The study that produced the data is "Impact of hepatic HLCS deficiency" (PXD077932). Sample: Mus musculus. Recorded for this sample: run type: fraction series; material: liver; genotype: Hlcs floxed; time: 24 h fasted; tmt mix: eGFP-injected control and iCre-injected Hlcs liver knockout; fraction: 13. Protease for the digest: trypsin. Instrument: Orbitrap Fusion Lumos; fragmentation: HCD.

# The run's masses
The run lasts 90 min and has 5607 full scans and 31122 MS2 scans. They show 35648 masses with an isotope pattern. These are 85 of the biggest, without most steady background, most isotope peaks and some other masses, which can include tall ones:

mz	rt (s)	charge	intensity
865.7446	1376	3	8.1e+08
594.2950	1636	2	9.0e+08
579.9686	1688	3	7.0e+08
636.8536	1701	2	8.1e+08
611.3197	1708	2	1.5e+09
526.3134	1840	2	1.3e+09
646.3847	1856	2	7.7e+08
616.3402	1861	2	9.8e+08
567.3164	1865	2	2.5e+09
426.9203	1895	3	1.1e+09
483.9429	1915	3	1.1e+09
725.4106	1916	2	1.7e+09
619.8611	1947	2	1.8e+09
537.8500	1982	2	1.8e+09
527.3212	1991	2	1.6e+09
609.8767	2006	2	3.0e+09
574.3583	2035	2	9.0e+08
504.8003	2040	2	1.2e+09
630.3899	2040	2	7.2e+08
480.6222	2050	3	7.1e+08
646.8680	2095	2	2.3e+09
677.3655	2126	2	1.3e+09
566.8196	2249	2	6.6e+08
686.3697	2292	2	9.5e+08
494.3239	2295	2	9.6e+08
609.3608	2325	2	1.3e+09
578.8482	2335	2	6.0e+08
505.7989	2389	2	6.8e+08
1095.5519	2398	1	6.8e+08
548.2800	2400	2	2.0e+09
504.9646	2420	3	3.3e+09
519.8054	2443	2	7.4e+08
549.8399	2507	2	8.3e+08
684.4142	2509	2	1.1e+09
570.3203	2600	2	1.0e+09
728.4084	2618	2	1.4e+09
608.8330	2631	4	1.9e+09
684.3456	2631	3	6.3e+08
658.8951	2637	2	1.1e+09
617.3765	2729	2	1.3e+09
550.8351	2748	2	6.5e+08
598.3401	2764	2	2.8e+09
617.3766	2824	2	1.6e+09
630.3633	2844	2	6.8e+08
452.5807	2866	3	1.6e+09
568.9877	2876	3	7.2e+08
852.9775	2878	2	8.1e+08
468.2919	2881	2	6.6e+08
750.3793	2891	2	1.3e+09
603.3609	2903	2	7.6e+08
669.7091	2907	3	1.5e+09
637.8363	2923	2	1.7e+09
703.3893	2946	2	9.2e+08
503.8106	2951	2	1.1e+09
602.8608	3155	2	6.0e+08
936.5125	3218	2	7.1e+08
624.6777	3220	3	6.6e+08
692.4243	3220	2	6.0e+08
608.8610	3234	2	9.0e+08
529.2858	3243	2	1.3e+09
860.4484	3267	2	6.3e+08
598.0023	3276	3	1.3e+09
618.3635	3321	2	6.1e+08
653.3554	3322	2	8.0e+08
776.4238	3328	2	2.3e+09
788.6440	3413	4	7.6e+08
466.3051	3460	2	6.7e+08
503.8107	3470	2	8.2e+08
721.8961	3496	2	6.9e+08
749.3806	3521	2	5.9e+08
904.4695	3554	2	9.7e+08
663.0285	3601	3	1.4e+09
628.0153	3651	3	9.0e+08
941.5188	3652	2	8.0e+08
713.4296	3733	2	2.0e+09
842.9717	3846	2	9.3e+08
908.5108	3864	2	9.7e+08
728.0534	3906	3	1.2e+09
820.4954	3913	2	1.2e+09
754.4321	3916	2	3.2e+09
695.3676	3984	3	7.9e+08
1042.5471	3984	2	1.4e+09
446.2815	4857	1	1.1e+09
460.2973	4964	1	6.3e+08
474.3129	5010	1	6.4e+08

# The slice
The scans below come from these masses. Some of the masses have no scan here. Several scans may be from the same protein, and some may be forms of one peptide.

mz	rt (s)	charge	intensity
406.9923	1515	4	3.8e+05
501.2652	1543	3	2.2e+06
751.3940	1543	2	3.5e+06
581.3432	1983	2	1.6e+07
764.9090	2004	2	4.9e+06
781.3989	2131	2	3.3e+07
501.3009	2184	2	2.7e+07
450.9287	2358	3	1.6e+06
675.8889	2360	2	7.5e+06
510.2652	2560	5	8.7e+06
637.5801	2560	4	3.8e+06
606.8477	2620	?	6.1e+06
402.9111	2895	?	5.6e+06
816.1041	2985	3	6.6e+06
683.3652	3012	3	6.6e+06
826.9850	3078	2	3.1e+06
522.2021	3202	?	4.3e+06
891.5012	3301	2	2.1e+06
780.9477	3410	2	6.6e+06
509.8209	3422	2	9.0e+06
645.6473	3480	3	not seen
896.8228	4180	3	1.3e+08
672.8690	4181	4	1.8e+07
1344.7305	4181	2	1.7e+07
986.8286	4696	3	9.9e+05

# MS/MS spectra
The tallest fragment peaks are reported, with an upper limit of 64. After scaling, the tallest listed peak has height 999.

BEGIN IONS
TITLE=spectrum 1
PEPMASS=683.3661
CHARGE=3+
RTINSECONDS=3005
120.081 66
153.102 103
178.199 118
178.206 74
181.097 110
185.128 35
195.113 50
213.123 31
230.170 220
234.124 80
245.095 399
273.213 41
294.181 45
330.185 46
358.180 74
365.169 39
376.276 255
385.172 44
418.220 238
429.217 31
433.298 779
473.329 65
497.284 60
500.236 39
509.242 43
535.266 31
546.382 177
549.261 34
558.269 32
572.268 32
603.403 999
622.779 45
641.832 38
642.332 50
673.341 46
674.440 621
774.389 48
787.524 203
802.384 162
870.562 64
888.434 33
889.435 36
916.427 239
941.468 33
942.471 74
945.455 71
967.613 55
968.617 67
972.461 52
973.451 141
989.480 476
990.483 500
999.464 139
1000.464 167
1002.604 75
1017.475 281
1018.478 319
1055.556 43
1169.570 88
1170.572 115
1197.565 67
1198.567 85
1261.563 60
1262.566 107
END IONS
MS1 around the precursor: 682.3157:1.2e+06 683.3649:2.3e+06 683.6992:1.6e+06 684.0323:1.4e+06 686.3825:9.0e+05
Suggested sequence: NFRPGTENTPM[+15.9949]IAGLGK[+229.1629] [95%]
Fragment assignments: imm. F at 120.081; internal IA at 185.128; tag ion at 230.170; a2 at 234.124; b2-NH3 at 245.095; internal PM[+15.9949]I at 358.180; y1 at 376.276; internal PGTE at 385.172; b3 at 418.220; internal PM[+15.9949]IA at 429.217; y2 at 433.298; b9-H2O++ at 500.236; b9++ at 509.242; y3 at 546.382; y4 at 603.403; b6 at 673.341; y5 at 674.440; a7 at 774.389; y6 at 787.524; b7 at 802.384; y7-CH4SO at 870.562; a8 at 888.434; a8 iso1 at 889.435; b8 at 916.427; y8-CH4SO at 967.613; a9 at 989.480; a9 iso1 at 990.483; b9-H2O at 999.464; b9-H2O iso1 at 1000.464; b9 at 1017.475; b9 iso1 at 1018.478; b11-CH4SO at 1197.565; b11-CH4SO iso1 at 1198.567; b11 at 1261.563

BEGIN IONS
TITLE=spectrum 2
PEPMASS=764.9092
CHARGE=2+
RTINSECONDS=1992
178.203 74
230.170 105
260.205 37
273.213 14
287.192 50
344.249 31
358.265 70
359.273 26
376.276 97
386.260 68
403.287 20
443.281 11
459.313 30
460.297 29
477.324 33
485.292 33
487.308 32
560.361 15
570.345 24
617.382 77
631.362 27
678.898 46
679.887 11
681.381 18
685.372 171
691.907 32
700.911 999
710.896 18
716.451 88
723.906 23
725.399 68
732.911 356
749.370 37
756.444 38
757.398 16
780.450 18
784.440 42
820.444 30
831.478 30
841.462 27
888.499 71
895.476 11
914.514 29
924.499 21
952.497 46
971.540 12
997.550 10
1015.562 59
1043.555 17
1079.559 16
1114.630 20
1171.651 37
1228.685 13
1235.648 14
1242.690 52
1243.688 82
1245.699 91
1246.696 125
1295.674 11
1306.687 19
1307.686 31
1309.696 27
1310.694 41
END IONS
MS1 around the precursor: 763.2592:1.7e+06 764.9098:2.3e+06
Suggested sequence: [+229.1629]-GVTM[+15.9949]DVGM[+15.9949]TK[+229.1629] [90%]
Fragment assignments: tag ion at 230.170; b1 at 287.192; a2 at 358.265; y1 at 376.276; b2 at 386.260; a3 at 459.313; y2-NH3 at 460.297; y2 at 477.324; b3 at 487.308; y3-CH4SO at 560.361; b4-CH4SO at 570.345; y4-CH4SO at 617.382; y4 at 681.381; b5-CH4SO at 685.372; y5-CH4SO at 716.451; p-CH4SO++ at 732.911; b5 at 749.370; y5 at 780.450; b6-CH4SO at 784.440; y6-CH4SO at 831.478; b7-CH4SO at 841.462; y6 at 895.476; y8-CH4SO at 1079.559

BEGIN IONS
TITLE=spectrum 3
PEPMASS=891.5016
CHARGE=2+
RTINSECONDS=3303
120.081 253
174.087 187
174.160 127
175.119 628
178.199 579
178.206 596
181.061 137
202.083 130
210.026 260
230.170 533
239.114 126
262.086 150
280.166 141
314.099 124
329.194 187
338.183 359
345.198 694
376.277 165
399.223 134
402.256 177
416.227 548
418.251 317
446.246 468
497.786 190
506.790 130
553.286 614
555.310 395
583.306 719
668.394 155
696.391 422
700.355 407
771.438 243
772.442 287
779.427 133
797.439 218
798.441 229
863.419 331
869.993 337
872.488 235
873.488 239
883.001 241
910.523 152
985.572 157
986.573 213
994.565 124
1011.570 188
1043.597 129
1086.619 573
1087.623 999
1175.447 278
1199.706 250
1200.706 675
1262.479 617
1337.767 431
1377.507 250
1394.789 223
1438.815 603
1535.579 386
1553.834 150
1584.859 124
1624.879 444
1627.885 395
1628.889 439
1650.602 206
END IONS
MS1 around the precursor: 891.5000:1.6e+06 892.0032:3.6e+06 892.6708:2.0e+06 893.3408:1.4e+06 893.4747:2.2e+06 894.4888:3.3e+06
Suggested sequence: [+229.1629]-DTHLTITPTVLGER [99%]
Fragment assignments: y1 at 175.119; tag ion at 230.170; b1 at 345.198; internal TPTV at 399.223; a2 at 418.251; b2 at 446.246; a3 at 555.310; b3 at 583.306; a4 at 668.394; b4 at 696.391; y7 at 771.438; b5-H2O at 779.427; b5 at 797.439; y8 at 872.488; y8 iso1 at 873.488; b6 at 910.523; y9 at 985.572; b7 at 1011.570; y10 at 1086.619; y11 at 1199.706

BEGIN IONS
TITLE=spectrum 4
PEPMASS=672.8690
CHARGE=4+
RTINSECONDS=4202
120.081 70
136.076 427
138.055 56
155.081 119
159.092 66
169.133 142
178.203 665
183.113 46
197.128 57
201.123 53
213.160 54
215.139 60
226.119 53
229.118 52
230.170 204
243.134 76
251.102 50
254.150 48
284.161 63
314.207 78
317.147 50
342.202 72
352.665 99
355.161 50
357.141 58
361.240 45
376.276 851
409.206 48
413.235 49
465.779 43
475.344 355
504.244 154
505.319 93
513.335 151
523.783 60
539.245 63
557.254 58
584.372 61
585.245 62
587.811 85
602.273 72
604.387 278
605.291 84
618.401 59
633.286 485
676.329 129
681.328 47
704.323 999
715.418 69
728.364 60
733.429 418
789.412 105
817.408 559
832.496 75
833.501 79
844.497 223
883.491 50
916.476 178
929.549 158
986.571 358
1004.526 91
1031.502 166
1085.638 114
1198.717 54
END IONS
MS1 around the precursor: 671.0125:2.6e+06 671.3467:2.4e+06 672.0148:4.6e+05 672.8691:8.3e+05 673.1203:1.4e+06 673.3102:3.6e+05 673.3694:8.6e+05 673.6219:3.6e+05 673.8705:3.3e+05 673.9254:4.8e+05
Suggested sequence: [+229.1629]-GGC[+57.0215]EAIVDTGTSLLVGPVEEVK[+229.1629] [99%]
Fragment assignments: internal GP at 155.081; internal PV-CO at 169.133; internal SL-H2O at 183.113; internal PV at 197.128; internal SL at 201.123; internal IV at 213.160; internal VE at 229.118; tag ion at 230.170; internal VGP at 254.150; internal SLL at 314.207; y1 at 376.276; y2 at 475.344; b3 at 504.244; y3 at 604.387; a4 at 605.291; b4 at 633.286; a5 at 676.329; b5 at 704.323; y4-H2O at 715.418; y4 at 733.429; a6 at 789.412; b6 at 817.408; y5 at 832.496; y5 iso1 at 833.501; b7 at 916.476; y6 at 929.549; y7 at 986.571; b8 at 1031.502; y8 at 1085.638; y9 at 1198.717

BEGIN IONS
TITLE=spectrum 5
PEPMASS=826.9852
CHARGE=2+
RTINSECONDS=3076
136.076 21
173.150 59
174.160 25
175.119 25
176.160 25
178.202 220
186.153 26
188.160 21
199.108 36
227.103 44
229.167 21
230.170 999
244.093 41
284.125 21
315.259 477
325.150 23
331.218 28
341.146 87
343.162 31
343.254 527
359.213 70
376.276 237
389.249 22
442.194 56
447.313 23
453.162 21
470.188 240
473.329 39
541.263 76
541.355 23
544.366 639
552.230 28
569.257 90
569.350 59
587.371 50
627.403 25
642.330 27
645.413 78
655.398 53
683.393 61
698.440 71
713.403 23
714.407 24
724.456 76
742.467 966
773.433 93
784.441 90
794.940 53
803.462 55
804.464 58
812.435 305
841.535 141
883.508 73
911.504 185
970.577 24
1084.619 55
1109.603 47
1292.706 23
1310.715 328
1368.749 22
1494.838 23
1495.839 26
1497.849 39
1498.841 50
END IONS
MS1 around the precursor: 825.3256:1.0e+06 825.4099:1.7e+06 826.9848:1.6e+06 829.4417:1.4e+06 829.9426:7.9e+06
Suggested sequence: [+229.1629]-IPENEVPTPAK[+229.1629] [99%]
Fragment assignments: internal PT at 199.108; internal PE at 227.103; tag ion at 230.170; internal EN at 244.093; a1 at 315.259; internal NEV-H2O at 325.150; internal PEN at 341.146; internal NEV at 343.162; b1 at 343.254; y1 at 376.276; y2 at 447.313; internal PENE at 470.188; a3 at 541.355; y3 at 544.366; internal PENEV at 569.257; b3 at 569.350; y4-H2O at 627.403; y4 at 645.413; a4 at 655.398; b4 at 683.393; y5-H2O at 724.456; y5 at 742.467; a5 at 784.441; b5 at 812.435; y6 at 841.535; a6 at 883.508; b6 at 911.504; y7 at 970.577; y8 at 1084.619; b8 at 1109.603; y10-H2O at 1292.706; y10 at 1310.715

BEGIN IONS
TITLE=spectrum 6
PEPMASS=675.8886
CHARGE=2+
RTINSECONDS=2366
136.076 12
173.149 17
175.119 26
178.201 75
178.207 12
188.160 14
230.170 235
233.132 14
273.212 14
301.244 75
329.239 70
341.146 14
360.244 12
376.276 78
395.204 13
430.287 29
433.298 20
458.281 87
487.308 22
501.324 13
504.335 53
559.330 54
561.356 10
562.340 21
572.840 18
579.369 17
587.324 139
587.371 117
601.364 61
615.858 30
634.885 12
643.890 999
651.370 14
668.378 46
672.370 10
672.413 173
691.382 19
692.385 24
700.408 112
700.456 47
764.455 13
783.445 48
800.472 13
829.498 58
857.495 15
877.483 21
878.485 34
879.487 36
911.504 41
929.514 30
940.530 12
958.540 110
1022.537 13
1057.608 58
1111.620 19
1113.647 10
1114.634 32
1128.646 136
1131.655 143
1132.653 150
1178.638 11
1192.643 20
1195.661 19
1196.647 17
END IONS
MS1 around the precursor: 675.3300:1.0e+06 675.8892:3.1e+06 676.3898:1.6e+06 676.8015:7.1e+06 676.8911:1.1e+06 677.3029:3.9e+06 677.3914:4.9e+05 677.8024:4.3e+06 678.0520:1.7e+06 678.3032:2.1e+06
Suggested sequence: [+229.1629]-VEEIM[+15.9949]QK[+229.1629] [99%]
Fragment assignments: tag ion at 230.170; a1 at 301.244; b1 at 329.239; y1 at 376.276; a2 at 430.287; b2 at 458.281; y2-NH3 at 487.308; y2 at 504.335; a3 at 559.330; b3 at 587.324; y3-CH4SO at 587.371; p-CH4SO++ at 643.890; y3 at 651.370; a4 at 672.413; b4 at 700.408; y4-CH4SO at 700.456; y4 at 764.455; b5-CH4SO at 783.445; y5-CH4SO at 829.498; b6-CH4SO at 911.504; y6-CH4SO at 958.540; y6 at 1022.537

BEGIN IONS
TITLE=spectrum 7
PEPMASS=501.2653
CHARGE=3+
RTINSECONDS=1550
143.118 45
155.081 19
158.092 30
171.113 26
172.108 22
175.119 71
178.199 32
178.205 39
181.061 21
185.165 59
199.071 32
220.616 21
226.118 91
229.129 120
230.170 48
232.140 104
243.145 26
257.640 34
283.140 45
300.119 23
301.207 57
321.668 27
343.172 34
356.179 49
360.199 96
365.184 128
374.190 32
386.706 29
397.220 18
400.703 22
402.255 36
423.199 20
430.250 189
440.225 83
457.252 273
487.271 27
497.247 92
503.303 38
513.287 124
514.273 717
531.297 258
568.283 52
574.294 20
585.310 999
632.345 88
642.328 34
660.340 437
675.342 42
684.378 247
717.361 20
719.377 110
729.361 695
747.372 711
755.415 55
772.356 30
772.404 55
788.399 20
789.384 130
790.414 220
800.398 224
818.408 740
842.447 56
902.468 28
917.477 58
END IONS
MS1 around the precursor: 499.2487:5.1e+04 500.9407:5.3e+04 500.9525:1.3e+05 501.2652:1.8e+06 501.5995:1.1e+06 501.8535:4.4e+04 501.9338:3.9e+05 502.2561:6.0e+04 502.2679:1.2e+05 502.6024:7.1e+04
Suggested sequence: [+229.1629]-AETESAVAGPQGR [99%]
Fragment assignments: internal AV-CO at 143.118; internal GP at 155.081; y1-NH3 at 158.092; internal AV at 171.113; y1 at 175.119; y4-NH3++ at 220.616; internal PQ at 226.118; y4++ at 229.129; tag ion at 230.170; y2 at 232.140; y5++ at 257.640; internal GPQ at 283.140; b1 at 301.207; y3-NH3 at 343.172; y3 at 360.199; a2 at 402.255; b2 at 430.250; y4-NH3 at 440.225; y4 at 457.252; y5-NH3 at 497.247; a3 at 503.303; b3-H2O at 513.287; y5 at 514.273; b3 at 531.297; y6-NH3 at 568.283; y6 at 585.310; a4 at 632.345; b4-H2O at 642.328; b4 at 660.340; y7 at 684.378; a5 at 719.377; b5-H2O at 729.361; b5 at 747.372; y8 at 755.415; a6 at 790.414; b6-H2O at 800.398; b6 at 818.408; y9 at 842.447; b7 at 917.477

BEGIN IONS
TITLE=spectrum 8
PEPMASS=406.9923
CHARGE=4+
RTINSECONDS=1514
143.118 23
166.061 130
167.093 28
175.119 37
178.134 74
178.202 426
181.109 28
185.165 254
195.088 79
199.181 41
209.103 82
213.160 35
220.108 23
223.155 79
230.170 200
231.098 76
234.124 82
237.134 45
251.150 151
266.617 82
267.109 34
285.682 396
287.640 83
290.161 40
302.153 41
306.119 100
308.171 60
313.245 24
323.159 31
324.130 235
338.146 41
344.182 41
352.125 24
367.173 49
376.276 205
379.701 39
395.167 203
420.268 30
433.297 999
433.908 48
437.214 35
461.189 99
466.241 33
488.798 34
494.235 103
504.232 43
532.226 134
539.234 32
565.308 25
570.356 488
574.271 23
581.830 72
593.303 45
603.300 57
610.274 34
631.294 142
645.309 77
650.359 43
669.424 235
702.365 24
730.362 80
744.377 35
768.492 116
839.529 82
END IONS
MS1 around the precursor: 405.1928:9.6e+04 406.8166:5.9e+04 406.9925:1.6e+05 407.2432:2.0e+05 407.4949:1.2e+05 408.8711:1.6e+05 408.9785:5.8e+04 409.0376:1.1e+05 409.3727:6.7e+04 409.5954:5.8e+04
Suggested sequence: VILHGEHAVVHGK[+229.1629] [99%]
Fragment assignments: internal HG-CO at 167.093; internal HA-CO at 181.109; a2 at 185.165; internal HG at 195.088; internal HA at 209.103; b2 at 213.160; internal LH-CO at 223.155; tag ion at 230.170; internal VH at 237.134; internal LH at 251.150; internal EH at 267.109; y3++ at 285.682; internal HGE-H2O at 306.119; internal LHG at 308.171; internal HGE at 324.130; internal EHA at 338.146; y1 at 376.276; internal GEHA at 395.167; y6++ at 420.268; y2 at 433.297; y10+++ at 433.908; internal LHGE at 437.214; internal HGEH at 461.189; y7++ at 488.798; y3 at 570.356; y9++ at 581.830; y10++ at 650.359; y4 at 669.424; y5 at 768.492; y6 at 839.529

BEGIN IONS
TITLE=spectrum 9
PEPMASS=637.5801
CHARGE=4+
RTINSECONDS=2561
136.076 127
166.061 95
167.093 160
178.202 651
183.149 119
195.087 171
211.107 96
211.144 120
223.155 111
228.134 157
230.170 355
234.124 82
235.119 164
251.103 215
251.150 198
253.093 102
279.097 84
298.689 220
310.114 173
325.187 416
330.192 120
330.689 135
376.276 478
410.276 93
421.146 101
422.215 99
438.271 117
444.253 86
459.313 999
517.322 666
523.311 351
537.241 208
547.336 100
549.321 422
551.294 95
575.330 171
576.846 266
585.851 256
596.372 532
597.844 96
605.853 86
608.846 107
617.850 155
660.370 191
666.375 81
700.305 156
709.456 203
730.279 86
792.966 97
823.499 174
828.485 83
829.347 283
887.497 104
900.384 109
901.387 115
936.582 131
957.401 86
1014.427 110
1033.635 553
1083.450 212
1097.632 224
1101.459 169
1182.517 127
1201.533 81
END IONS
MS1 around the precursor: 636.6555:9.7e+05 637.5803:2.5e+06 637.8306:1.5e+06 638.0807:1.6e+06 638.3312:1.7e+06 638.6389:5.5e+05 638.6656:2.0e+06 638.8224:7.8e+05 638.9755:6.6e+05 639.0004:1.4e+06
Suggested sequence: VQGHDYEAGGSVIHPLNLHM[+15.9949]K[+229.1629] [99%]
Fragment assignments: imm. Y at 136.076; b2-NH3 at 211.107; b2 at 228.134; tag ion at 230.170; y3-CH4SO++ at 298.689; internal GHD at 310.114; internal PLN at 325.187; y3++ at 330.689; y1 at 376.276; b4 at 422.215; internal PLNL at 438.271; y5++ at 444.253; y2-CH4SO at 459.313; y7-CH4SO++ at 517.322; y2 at 523.311; b5 at 537.241; y7++ at 549.321; internal PLNLH at 575.330; y8-CH4SO++ at 585.851; y3-CH4SO at 596.372; y8++ at 617.850; y3 at 660.370; b6 at 700.305; y4-CH4SO at 709.456; y5-CH4SO at 823.499; b7 at 829.347; y5 at 887.497; b8 at 900.384; b8 iso1 at 901.387; y6-CH4SO at 936.582; b9 at 957.401; b10 at 1014.427; y7-CH4SO at 1033.635; b11-H2O at 1083.450; y7 at 1097.632; b11 at 1101.459; b12-H2O at 1182.517

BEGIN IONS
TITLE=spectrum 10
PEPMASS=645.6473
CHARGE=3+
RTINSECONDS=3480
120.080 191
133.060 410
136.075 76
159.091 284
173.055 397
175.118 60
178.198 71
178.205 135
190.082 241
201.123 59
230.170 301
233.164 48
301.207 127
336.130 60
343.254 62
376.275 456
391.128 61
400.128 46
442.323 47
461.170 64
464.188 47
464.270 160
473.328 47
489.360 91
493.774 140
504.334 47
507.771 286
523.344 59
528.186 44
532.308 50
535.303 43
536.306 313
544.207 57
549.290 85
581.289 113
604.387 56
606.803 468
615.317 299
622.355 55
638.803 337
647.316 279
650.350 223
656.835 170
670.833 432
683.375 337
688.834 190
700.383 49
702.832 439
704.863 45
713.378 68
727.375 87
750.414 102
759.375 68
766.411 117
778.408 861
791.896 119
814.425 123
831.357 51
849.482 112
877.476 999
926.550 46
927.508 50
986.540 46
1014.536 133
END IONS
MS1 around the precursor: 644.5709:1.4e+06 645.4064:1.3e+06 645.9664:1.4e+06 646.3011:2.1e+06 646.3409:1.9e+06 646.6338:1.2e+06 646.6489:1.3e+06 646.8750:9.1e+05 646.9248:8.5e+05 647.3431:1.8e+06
Suggested sequence: [+229.1629]-AYWQVHM[+15.9949]DQLEVGN [99%]
Fragment assignments: y1 at 133.060; imm. Y at 136.075; imm. W at 159.091; y2-NH3 at 173.055; y2 at 190.082; tag ion at 230.170; b1 at 301.207; internal M[+15.9949]DQ at 391.128; internal HM[+15.9949]D at 400.128; b2 at 464.270; b6++ at 507.771; internal HM[+15.9949]DQ at 528.186; b7++ at 581.289; a3 at 622.355; b8++ at 638.803; b3 at 650.350; b9++ at 702.832; a4 at 750.414; b10++ at 759.375; b4 at 778.408; a5 at 849.482; b5 at 877.476; a6 at 986.540; b6 at 1014.536

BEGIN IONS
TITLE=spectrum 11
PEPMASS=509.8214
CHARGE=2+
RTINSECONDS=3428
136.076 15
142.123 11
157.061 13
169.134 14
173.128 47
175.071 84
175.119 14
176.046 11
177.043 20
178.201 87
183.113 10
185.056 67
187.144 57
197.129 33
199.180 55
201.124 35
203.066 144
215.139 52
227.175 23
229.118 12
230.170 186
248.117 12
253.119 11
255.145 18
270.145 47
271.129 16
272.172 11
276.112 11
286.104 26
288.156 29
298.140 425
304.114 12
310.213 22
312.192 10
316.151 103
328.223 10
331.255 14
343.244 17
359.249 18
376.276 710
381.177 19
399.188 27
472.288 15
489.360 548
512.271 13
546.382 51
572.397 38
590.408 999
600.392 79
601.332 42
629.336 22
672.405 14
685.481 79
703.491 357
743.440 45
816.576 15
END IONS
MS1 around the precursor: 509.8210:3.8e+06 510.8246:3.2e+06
Suggested sequence: DSLLTLK[+229.1629] [99%]
Fragment assignments: internal SL-CO at 173.128; a2 at 175.071; internal SL-H2O at 183.113; b2-H2O at 185.056; internal LT-CO at 187.144; internal LT-H2O at 197.129; internal LL-CO at 199.180; internal SL at 201.124; b2 at 203.066; internal LT at 215.139; internal LL at 227.175; tag ion at 230.170; a3 at 288.156; b3-H2O at 298.140; internal LLT-H2O at 310.213; b3 at 316.151; internal LLT at 328.223; y4-H2O++ at 343.244; y1-NH3 at 359.249; y1 at 376.276; y2 at 489.360; b5-H2O at 512.271; y3-H2O at 572.397; y3 at 590.408; y4-H2O at 685.481; y4 at 703.491; y5 at 816.576

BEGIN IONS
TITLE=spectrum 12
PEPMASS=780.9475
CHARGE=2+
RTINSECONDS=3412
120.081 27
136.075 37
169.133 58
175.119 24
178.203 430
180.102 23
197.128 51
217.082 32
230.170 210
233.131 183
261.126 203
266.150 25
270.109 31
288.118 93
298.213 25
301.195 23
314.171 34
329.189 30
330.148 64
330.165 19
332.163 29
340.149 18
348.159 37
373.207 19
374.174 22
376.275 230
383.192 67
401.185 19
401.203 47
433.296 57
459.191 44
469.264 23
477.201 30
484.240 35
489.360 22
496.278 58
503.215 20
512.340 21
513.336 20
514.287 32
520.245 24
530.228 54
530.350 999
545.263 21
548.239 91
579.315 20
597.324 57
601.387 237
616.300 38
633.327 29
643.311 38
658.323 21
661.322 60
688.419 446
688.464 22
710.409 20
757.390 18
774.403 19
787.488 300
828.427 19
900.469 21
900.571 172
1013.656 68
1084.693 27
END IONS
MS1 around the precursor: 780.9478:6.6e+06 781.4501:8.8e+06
Suggested sequence: M[+15.9949]LSEALLVSAPGK[+229.1629] [99%]
Fragment assignments: b2-CH4SO at 197.128; internal SE at 217.082; tag ion at 230.170; a2 at 233.131; b2 at 261.126; internal SEA-H2O at 270.109; internal SEA at 288.118; internal ALL at 298.213; internal EAL at 314.171; b3-H2O at 330.148; internal LSE at 330.165; b3 at 348.159; y1 at 376.275; internal LSEA at 401.203; y2 at 433.296; b4-H2O at 459.191; b4 at 477.201; b5-CH4SO at 484.240; y3-H2O at 512.340; a5 at 520.245; b5-H2O at 530.228; y3 at 530.350; b5 at 548.239; b6-CH4SO at 597.324; y4 at 601.387; a6 at 633.327; b6-H2O at 643.311; b6 at 661.322; y5 at 688.419; b7-CH4SO at 710.409; b7 at 774.403; y6 at 787.488; y7 at 900.571; y8 at 1013.656; y9 at 1084.693

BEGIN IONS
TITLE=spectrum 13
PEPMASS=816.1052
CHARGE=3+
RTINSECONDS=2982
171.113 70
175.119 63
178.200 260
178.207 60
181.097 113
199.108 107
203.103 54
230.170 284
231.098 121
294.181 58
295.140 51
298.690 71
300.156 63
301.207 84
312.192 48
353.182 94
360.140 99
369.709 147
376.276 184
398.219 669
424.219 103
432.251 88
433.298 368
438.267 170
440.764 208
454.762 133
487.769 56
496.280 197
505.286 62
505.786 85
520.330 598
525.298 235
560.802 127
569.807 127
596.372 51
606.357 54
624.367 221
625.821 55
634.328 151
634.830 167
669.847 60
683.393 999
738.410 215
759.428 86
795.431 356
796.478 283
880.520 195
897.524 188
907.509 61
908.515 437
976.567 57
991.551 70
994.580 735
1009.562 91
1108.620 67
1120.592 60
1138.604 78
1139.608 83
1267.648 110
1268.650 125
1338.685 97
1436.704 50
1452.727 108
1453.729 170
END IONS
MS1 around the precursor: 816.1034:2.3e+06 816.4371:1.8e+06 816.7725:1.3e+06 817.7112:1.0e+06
Suggested sequence: [+229.1629]-AHSVNGITEEANPTIYSGK[+229.1629] [99%]
Fragment assignments: internal GI at 171.113; internal PT-H2O at 181.097; internal PT at 199.108; internal TE-CO at 203.103; tag ion at 230.170; internal TE at 231.098; internal PTI-H2O at 294.181; b1 at 301.207; internal PTI at 312.192; internal TEE at 360.140; b5++ at 369.709; y1 at 376.276; b6++ at 398.219; y2 at 433.298; b2 at 438.267; b7++ at 454.762; b8-H2O++ at 496.280; b8++ at 505.286; y3 at 520.330; b3 at 525.298; b9-H2O++ at 560.802; b9++ at 569.807; a4 at 596.372; b4-H2O at 606.357; b4 at 624.367; b10++ at 634.328; b10++ iso1 at 634.830; b11++ at 669.847; y4 at 683.393; b5 at 738.410; b6 at 795.431; y5 at 796.478; a7 at 880.520; y6 at 897.524; b7 at 908.515; y7-H2O at 976.567; b8-H2O at 991.551; y7 at 994.580; b8 at 1009.562; y8 at 1108.620; b9-H2O at 1120.592; b9 at 1138.604; b9 iso1 at 1139.608; b10 at 1267.648; b10 iso1 at 1268.650; b11 at 1338.685; b12 at 1452.727; b12 iso1 at 1453.729

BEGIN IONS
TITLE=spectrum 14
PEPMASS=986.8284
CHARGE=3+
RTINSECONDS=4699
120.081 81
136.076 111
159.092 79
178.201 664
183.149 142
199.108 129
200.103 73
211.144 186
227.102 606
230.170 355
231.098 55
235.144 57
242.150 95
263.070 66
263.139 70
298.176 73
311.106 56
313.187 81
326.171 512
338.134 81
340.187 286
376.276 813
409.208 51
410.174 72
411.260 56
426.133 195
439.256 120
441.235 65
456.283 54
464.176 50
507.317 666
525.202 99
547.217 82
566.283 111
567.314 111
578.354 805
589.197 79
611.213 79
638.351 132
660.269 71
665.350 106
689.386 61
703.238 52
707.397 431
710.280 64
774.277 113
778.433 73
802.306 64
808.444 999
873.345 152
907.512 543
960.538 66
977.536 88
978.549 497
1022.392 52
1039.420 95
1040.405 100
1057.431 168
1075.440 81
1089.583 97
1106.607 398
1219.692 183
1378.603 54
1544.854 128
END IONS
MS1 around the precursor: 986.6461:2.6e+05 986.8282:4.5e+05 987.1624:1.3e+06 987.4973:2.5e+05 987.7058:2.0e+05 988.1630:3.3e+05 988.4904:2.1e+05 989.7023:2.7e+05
Suggested sequence: VYM[+15.9949]DYNATTPLEPEVIQAVTEAMK[+229.1629] [99%]
Fragment assignments: imm. Y at 136.076; internal PL-CO at 183.149; internal TP at 199.108; internal QA at 200.103; internal PL at 211.144; internal EP at 227.102; tag ion at 230.170; internal TE at 231.098; a2 at 235.144; internal IQ at 242.150; internal M[+15.9949]D at 263.070; b2 at 263.139; internal YM[+15.9949] at 311.106; internal IQA at 313.187; internal PEV at 326.171; internal PLE at 340.187; y1 at 376.276; b3 at 410.174; internal YM[+15.9949]D at 426.133; internal PEVI at 439.256; internal TPLE at 441.235; internal DYNA at 464.176; y2 at 507.317; b4 at 525.202; internal PLEPE at 566.283; internal PEVIQ at 567.314; y3 at 578.354; internal YM[+15.9949]DY at 589.197; internal PEVIQA at 638.351; internal PLEPEV at 665.350; y4-H2O at 689.386; y4 at 707.397; b6 at 802.306; y5 at 808.444; b7 at 873.345; y6 at 907.512; y7-H2O at 960.538; y7 at 978.549; b9-H2O at 1057.431; b9 at 1075.440; y8-NH3 at 1089.583; y8 at 1106.607; y9 at 1219.692; y12 at 1544.854

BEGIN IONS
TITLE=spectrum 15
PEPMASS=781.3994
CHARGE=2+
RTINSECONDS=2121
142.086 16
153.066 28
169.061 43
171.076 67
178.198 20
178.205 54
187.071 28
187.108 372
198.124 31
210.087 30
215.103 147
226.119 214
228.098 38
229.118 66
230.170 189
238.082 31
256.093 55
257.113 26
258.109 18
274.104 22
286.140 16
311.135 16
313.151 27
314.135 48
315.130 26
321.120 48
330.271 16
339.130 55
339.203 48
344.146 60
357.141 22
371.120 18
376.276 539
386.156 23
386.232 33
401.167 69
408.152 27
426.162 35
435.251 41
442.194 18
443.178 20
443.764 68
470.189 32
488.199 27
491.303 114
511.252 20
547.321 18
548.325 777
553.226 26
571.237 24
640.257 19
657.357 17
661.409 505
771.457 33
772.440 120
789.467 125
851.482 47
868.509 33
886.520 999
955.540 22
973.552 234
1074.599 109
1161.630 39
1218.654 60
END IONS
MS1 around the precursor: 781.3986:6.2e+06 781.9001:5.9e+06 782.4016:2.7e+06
Suggested sequence: DVEGSTSPQIGDK[+229.1629] [99%]
Fragment assignments: internal EG-H2O at 169.061; internal EG at 187.071; a2 at 187.108; internal PQ-CO at 198.124; b2 at 215.103; internal PQ at 226.119; internal VE at 229.118; tag ion at 230.170; internal EGS-H2O at 256.093; internal EGS at 274.104; internal VEG at 286.140; internal SPQ at 313.151; internal PQI at 339.203; b3 at 344.146; y1 at 376.276; b4 at 401.167; y6-NH3++ at 435.251; y6++ at 443.764; b5-H2O at 470.189; b5 at 488.199; y2 at 491.303; internal PQIGD at 511.252; y3 at 548.325; b6-H2O at 571.237; y4 at 661.409; y5-H2O at 771.457; y5-NH3 at 772.440; y5 at 789.467; y6-H2O at 868.509; y6 at 886.520; y7-H2O at 955.540; y7 at 973.552; y8 at 1074.599; y9 at 1161.630; y10 at 1218.654

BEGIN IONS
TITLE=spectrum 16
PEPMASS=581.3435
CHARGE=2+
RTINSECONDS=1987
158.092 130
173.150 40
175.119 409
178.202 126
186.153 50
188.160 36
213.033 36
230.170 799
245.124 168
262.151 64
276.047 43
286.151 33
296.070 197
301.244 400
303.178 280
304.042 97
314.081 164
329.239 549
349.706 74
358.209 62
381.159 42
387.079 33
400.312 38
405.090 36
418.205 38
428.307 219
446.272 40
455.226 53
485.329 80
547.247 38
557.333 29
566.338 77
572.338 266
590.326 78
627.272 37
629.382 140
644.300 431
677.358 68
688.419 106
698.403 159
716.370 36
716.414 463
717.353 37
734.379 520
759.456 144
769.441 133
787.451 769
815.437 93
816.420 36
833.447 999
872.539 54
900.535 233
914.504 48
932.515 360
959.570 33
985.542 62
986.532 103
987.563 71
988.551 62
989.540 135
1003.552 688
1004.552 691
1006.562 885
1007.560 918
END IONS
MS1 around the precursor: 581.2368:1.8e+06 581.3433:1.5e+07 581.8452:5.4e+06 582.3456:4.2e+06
Suggested sequence: [+229.1629]-VVGSGSALSR [99%]
Fragment assignments: y1-NH3 at 158.092; y1 at 175.119; tag ion at 230.170; y2-NH3 at 245.124; y2 at 262.151; a1 at 301.244; b1 at 329.239; y3-NH3 at 358.209; a2 at 400.312; b2 at 428.307; y4 at 446.272; b3 at 485.329; p-H2O++ at 572.338; y6 at 590.326; b5 at 629.382; y7 at 677.358; a6 at 688.419; b6-H2O at 698.403; y8-H2O at 716.370; b6 at 716.414; y8-NH3 at 717.353; y8 at 734.379; a7 at 759.456; b7-H2O at 769.441; b7 at 787.451; y9-H2O at 815.437; y9-NH3 at 816.420; y9 at 833.447; a8 at 872.539; b8 at 900.535; a9 at 959.570; b9 at 987.563

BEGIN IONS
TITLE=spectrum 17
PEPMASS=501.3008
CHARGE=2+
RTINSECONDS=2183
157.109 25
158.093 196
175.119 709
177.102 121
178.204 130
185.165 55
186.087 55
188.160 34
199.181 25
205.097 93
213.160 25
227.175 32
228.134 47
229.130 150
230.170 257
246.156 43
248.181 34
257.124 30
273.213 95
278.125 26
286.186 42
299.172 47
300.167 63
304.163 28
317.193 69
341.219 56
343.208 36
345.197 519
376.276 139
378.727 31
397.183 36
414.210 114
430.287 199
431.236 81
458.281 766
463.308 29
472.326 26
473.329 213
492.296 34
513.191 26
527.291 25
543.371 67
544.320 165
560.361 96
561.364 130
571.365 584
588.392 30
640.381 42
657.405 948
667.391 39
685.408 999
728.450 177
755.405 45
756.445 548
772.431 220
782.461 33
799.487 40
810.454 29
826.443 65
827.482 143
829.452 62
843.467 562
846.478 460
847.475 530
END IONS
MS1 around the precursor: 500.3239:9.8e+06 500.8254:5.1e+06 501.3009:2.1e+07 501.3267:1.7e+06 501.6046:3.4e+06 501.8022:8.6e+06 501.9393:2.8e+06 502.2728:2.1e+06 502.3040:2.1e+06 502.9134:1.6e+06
Suggested sequence: [+229.1629]-DIINAAR [99%]
Fragment assignments: y1-H2O at 157.109; y1-NH3 at 158.093; y1 at 175.119; internal NA at 186.087; internal II-CO at 199.181; internal II at 227.175; internal IN at 228.134; y2-NH3 at 229.130; tag ion at 230.170; y2 at 246.156; internal NAA at 257.124; internal INA at 299.172; y3-NH3 at 300.167; y3 at 317.193; internal IIN at 341.219; b1 at 345.197; y4-NH3 at 414.210; a2 at 430.287; y4 at 431.236; b2 at 458.281; p-H2O++ at 492.296; y5-NH3 at 527.291; a3 at 543.371; y5 at 544.320; b3 at 571.365; y6-NH3 at 640.381; y6 at 657.405; b4 at 685.408; a5 at 728.450; b5 at 756.445; a6 at 799.487; b6-NH3 at 810.454; b6 at 827.482

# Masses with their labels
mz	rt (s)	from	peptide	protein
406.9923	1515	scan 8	VILHGEHAVVHGK[+229.1629]	Mvk
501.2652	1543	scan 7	[+229.1629]-AETESAVAGPQGR	Shpk
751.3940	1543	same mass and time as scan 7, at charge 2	[+229.1629]-AETESAVAGPQGR	Shpk
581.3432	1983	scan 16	[+229.1629]-VVGSGSALSR	Shpk
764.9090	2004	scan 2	[+229.1629]-GVTM[+15.9949]DVGM[+15.9949]TK[+229.1629]	Hbs1l
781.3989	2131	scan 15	DVEGSTSPQIGDK[+229.1629]	Csde1
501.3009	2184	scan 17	[+229.1629]-DIINAAR	Scly
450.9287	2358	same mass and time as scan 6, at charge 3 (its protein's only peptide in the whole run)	[+229.1629]-VEEIM[+15.9949]QK[+229.1629]	Ppm1b (rests on one peptide)
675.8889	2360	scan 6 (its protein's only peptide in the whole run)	[+229.1629]-VEEIM[+15.9949]QK[+229.1629]	Ppm1b (rests on one peptide)
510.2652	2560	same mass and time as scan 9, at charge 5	VQGHDYEAGGSVIHPLNLHM[+15.9949]K[+229.1629]	Pcyox1
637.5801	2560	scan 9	VQGHDYEAGGSVIHPLNLHM[+15.9949]K[+229.1629]	Pcyox1
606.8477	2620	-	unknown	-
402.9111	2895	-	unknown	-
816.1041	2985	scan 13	[+229.1629]-AHSVNGITEEANPTIYSGK[+229.1629]	Csde1
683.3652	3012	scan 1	NFRPGTENTPM[+15.9949]IAGLGK[+229.1629]	Scly
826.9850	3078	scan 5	[+229.1629]-IPENEVPTPAK[+229.1629]	Itsn1
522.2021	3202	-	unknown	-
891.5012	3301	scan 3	[+229.1629]-DTHLTITPTVLGER	Shpk
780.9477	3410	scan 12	M[+15.9949]LSEALLVSAPGK[+229.1629]	Mvk
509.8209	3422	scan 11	DSLLTLK[+229.1629]	Itsn1
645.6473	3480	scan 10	[+229.1629]-AYWQVHM[+15.9949]DQLEVGN	Ctsd
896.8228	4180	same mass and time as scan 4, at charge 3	[+229.1629]-GGC[+57.0215]EAIVDTGTSLLVGPVEEVK[+229.1629]	Ctsd
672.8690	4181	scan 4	[+229.1629]-GGC[+57.0215]EAIVDTGTSLLVGPVEEVK[+229.1629]	Ctsd
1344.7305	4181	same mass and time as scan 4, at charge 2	[+229.1629]-GGC[+57.0215]EAIVDTGTSLLVGPVEEVK[+229.1629]	Ctsd
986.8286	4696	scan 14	VYM[+15.9949]DYNATTPLEPEVIQAVTEAMK[+229.1629]	Scly

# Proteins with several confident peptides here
- Scans 1, 14 and 17: 3 peptides of Selenocysteine lyase (Scly, Q9JLI6). These scans cover residues 20-43, 61-67 and 279-295 of its 432 residues.
- Scans 3, 7 and 16: 3 peptides of Sedoheptulokinase (Shpk, Q9D5J6). These scans cover residues 44-56, 361-374 and 425-434 of its 476 residues.
- Scans 4 and 10: 2 peptides of Cathepsin D (Ctsd, P18242). These scans cover residues 266-279 and 286-307 of its 410 residues.
- Scans 5 and 11: 2 peptides of Intersectin-1 (Itsn1, Q9Z0R4). These scans cover residues 562-568 and 797-807 of its 1714 residues.
- Scans 8 and 12: 2 peptides of Mevalonate kinase (Mvk, Q9R008). These scans cover residues 1-26 of its 395 residues.
- Scans 13 and 15: 2 peptides of Cold shock domain-containing protein E1 (Csde1, Q91W50). These scans cover residues 476-488 and 582-600 of its 798 residues.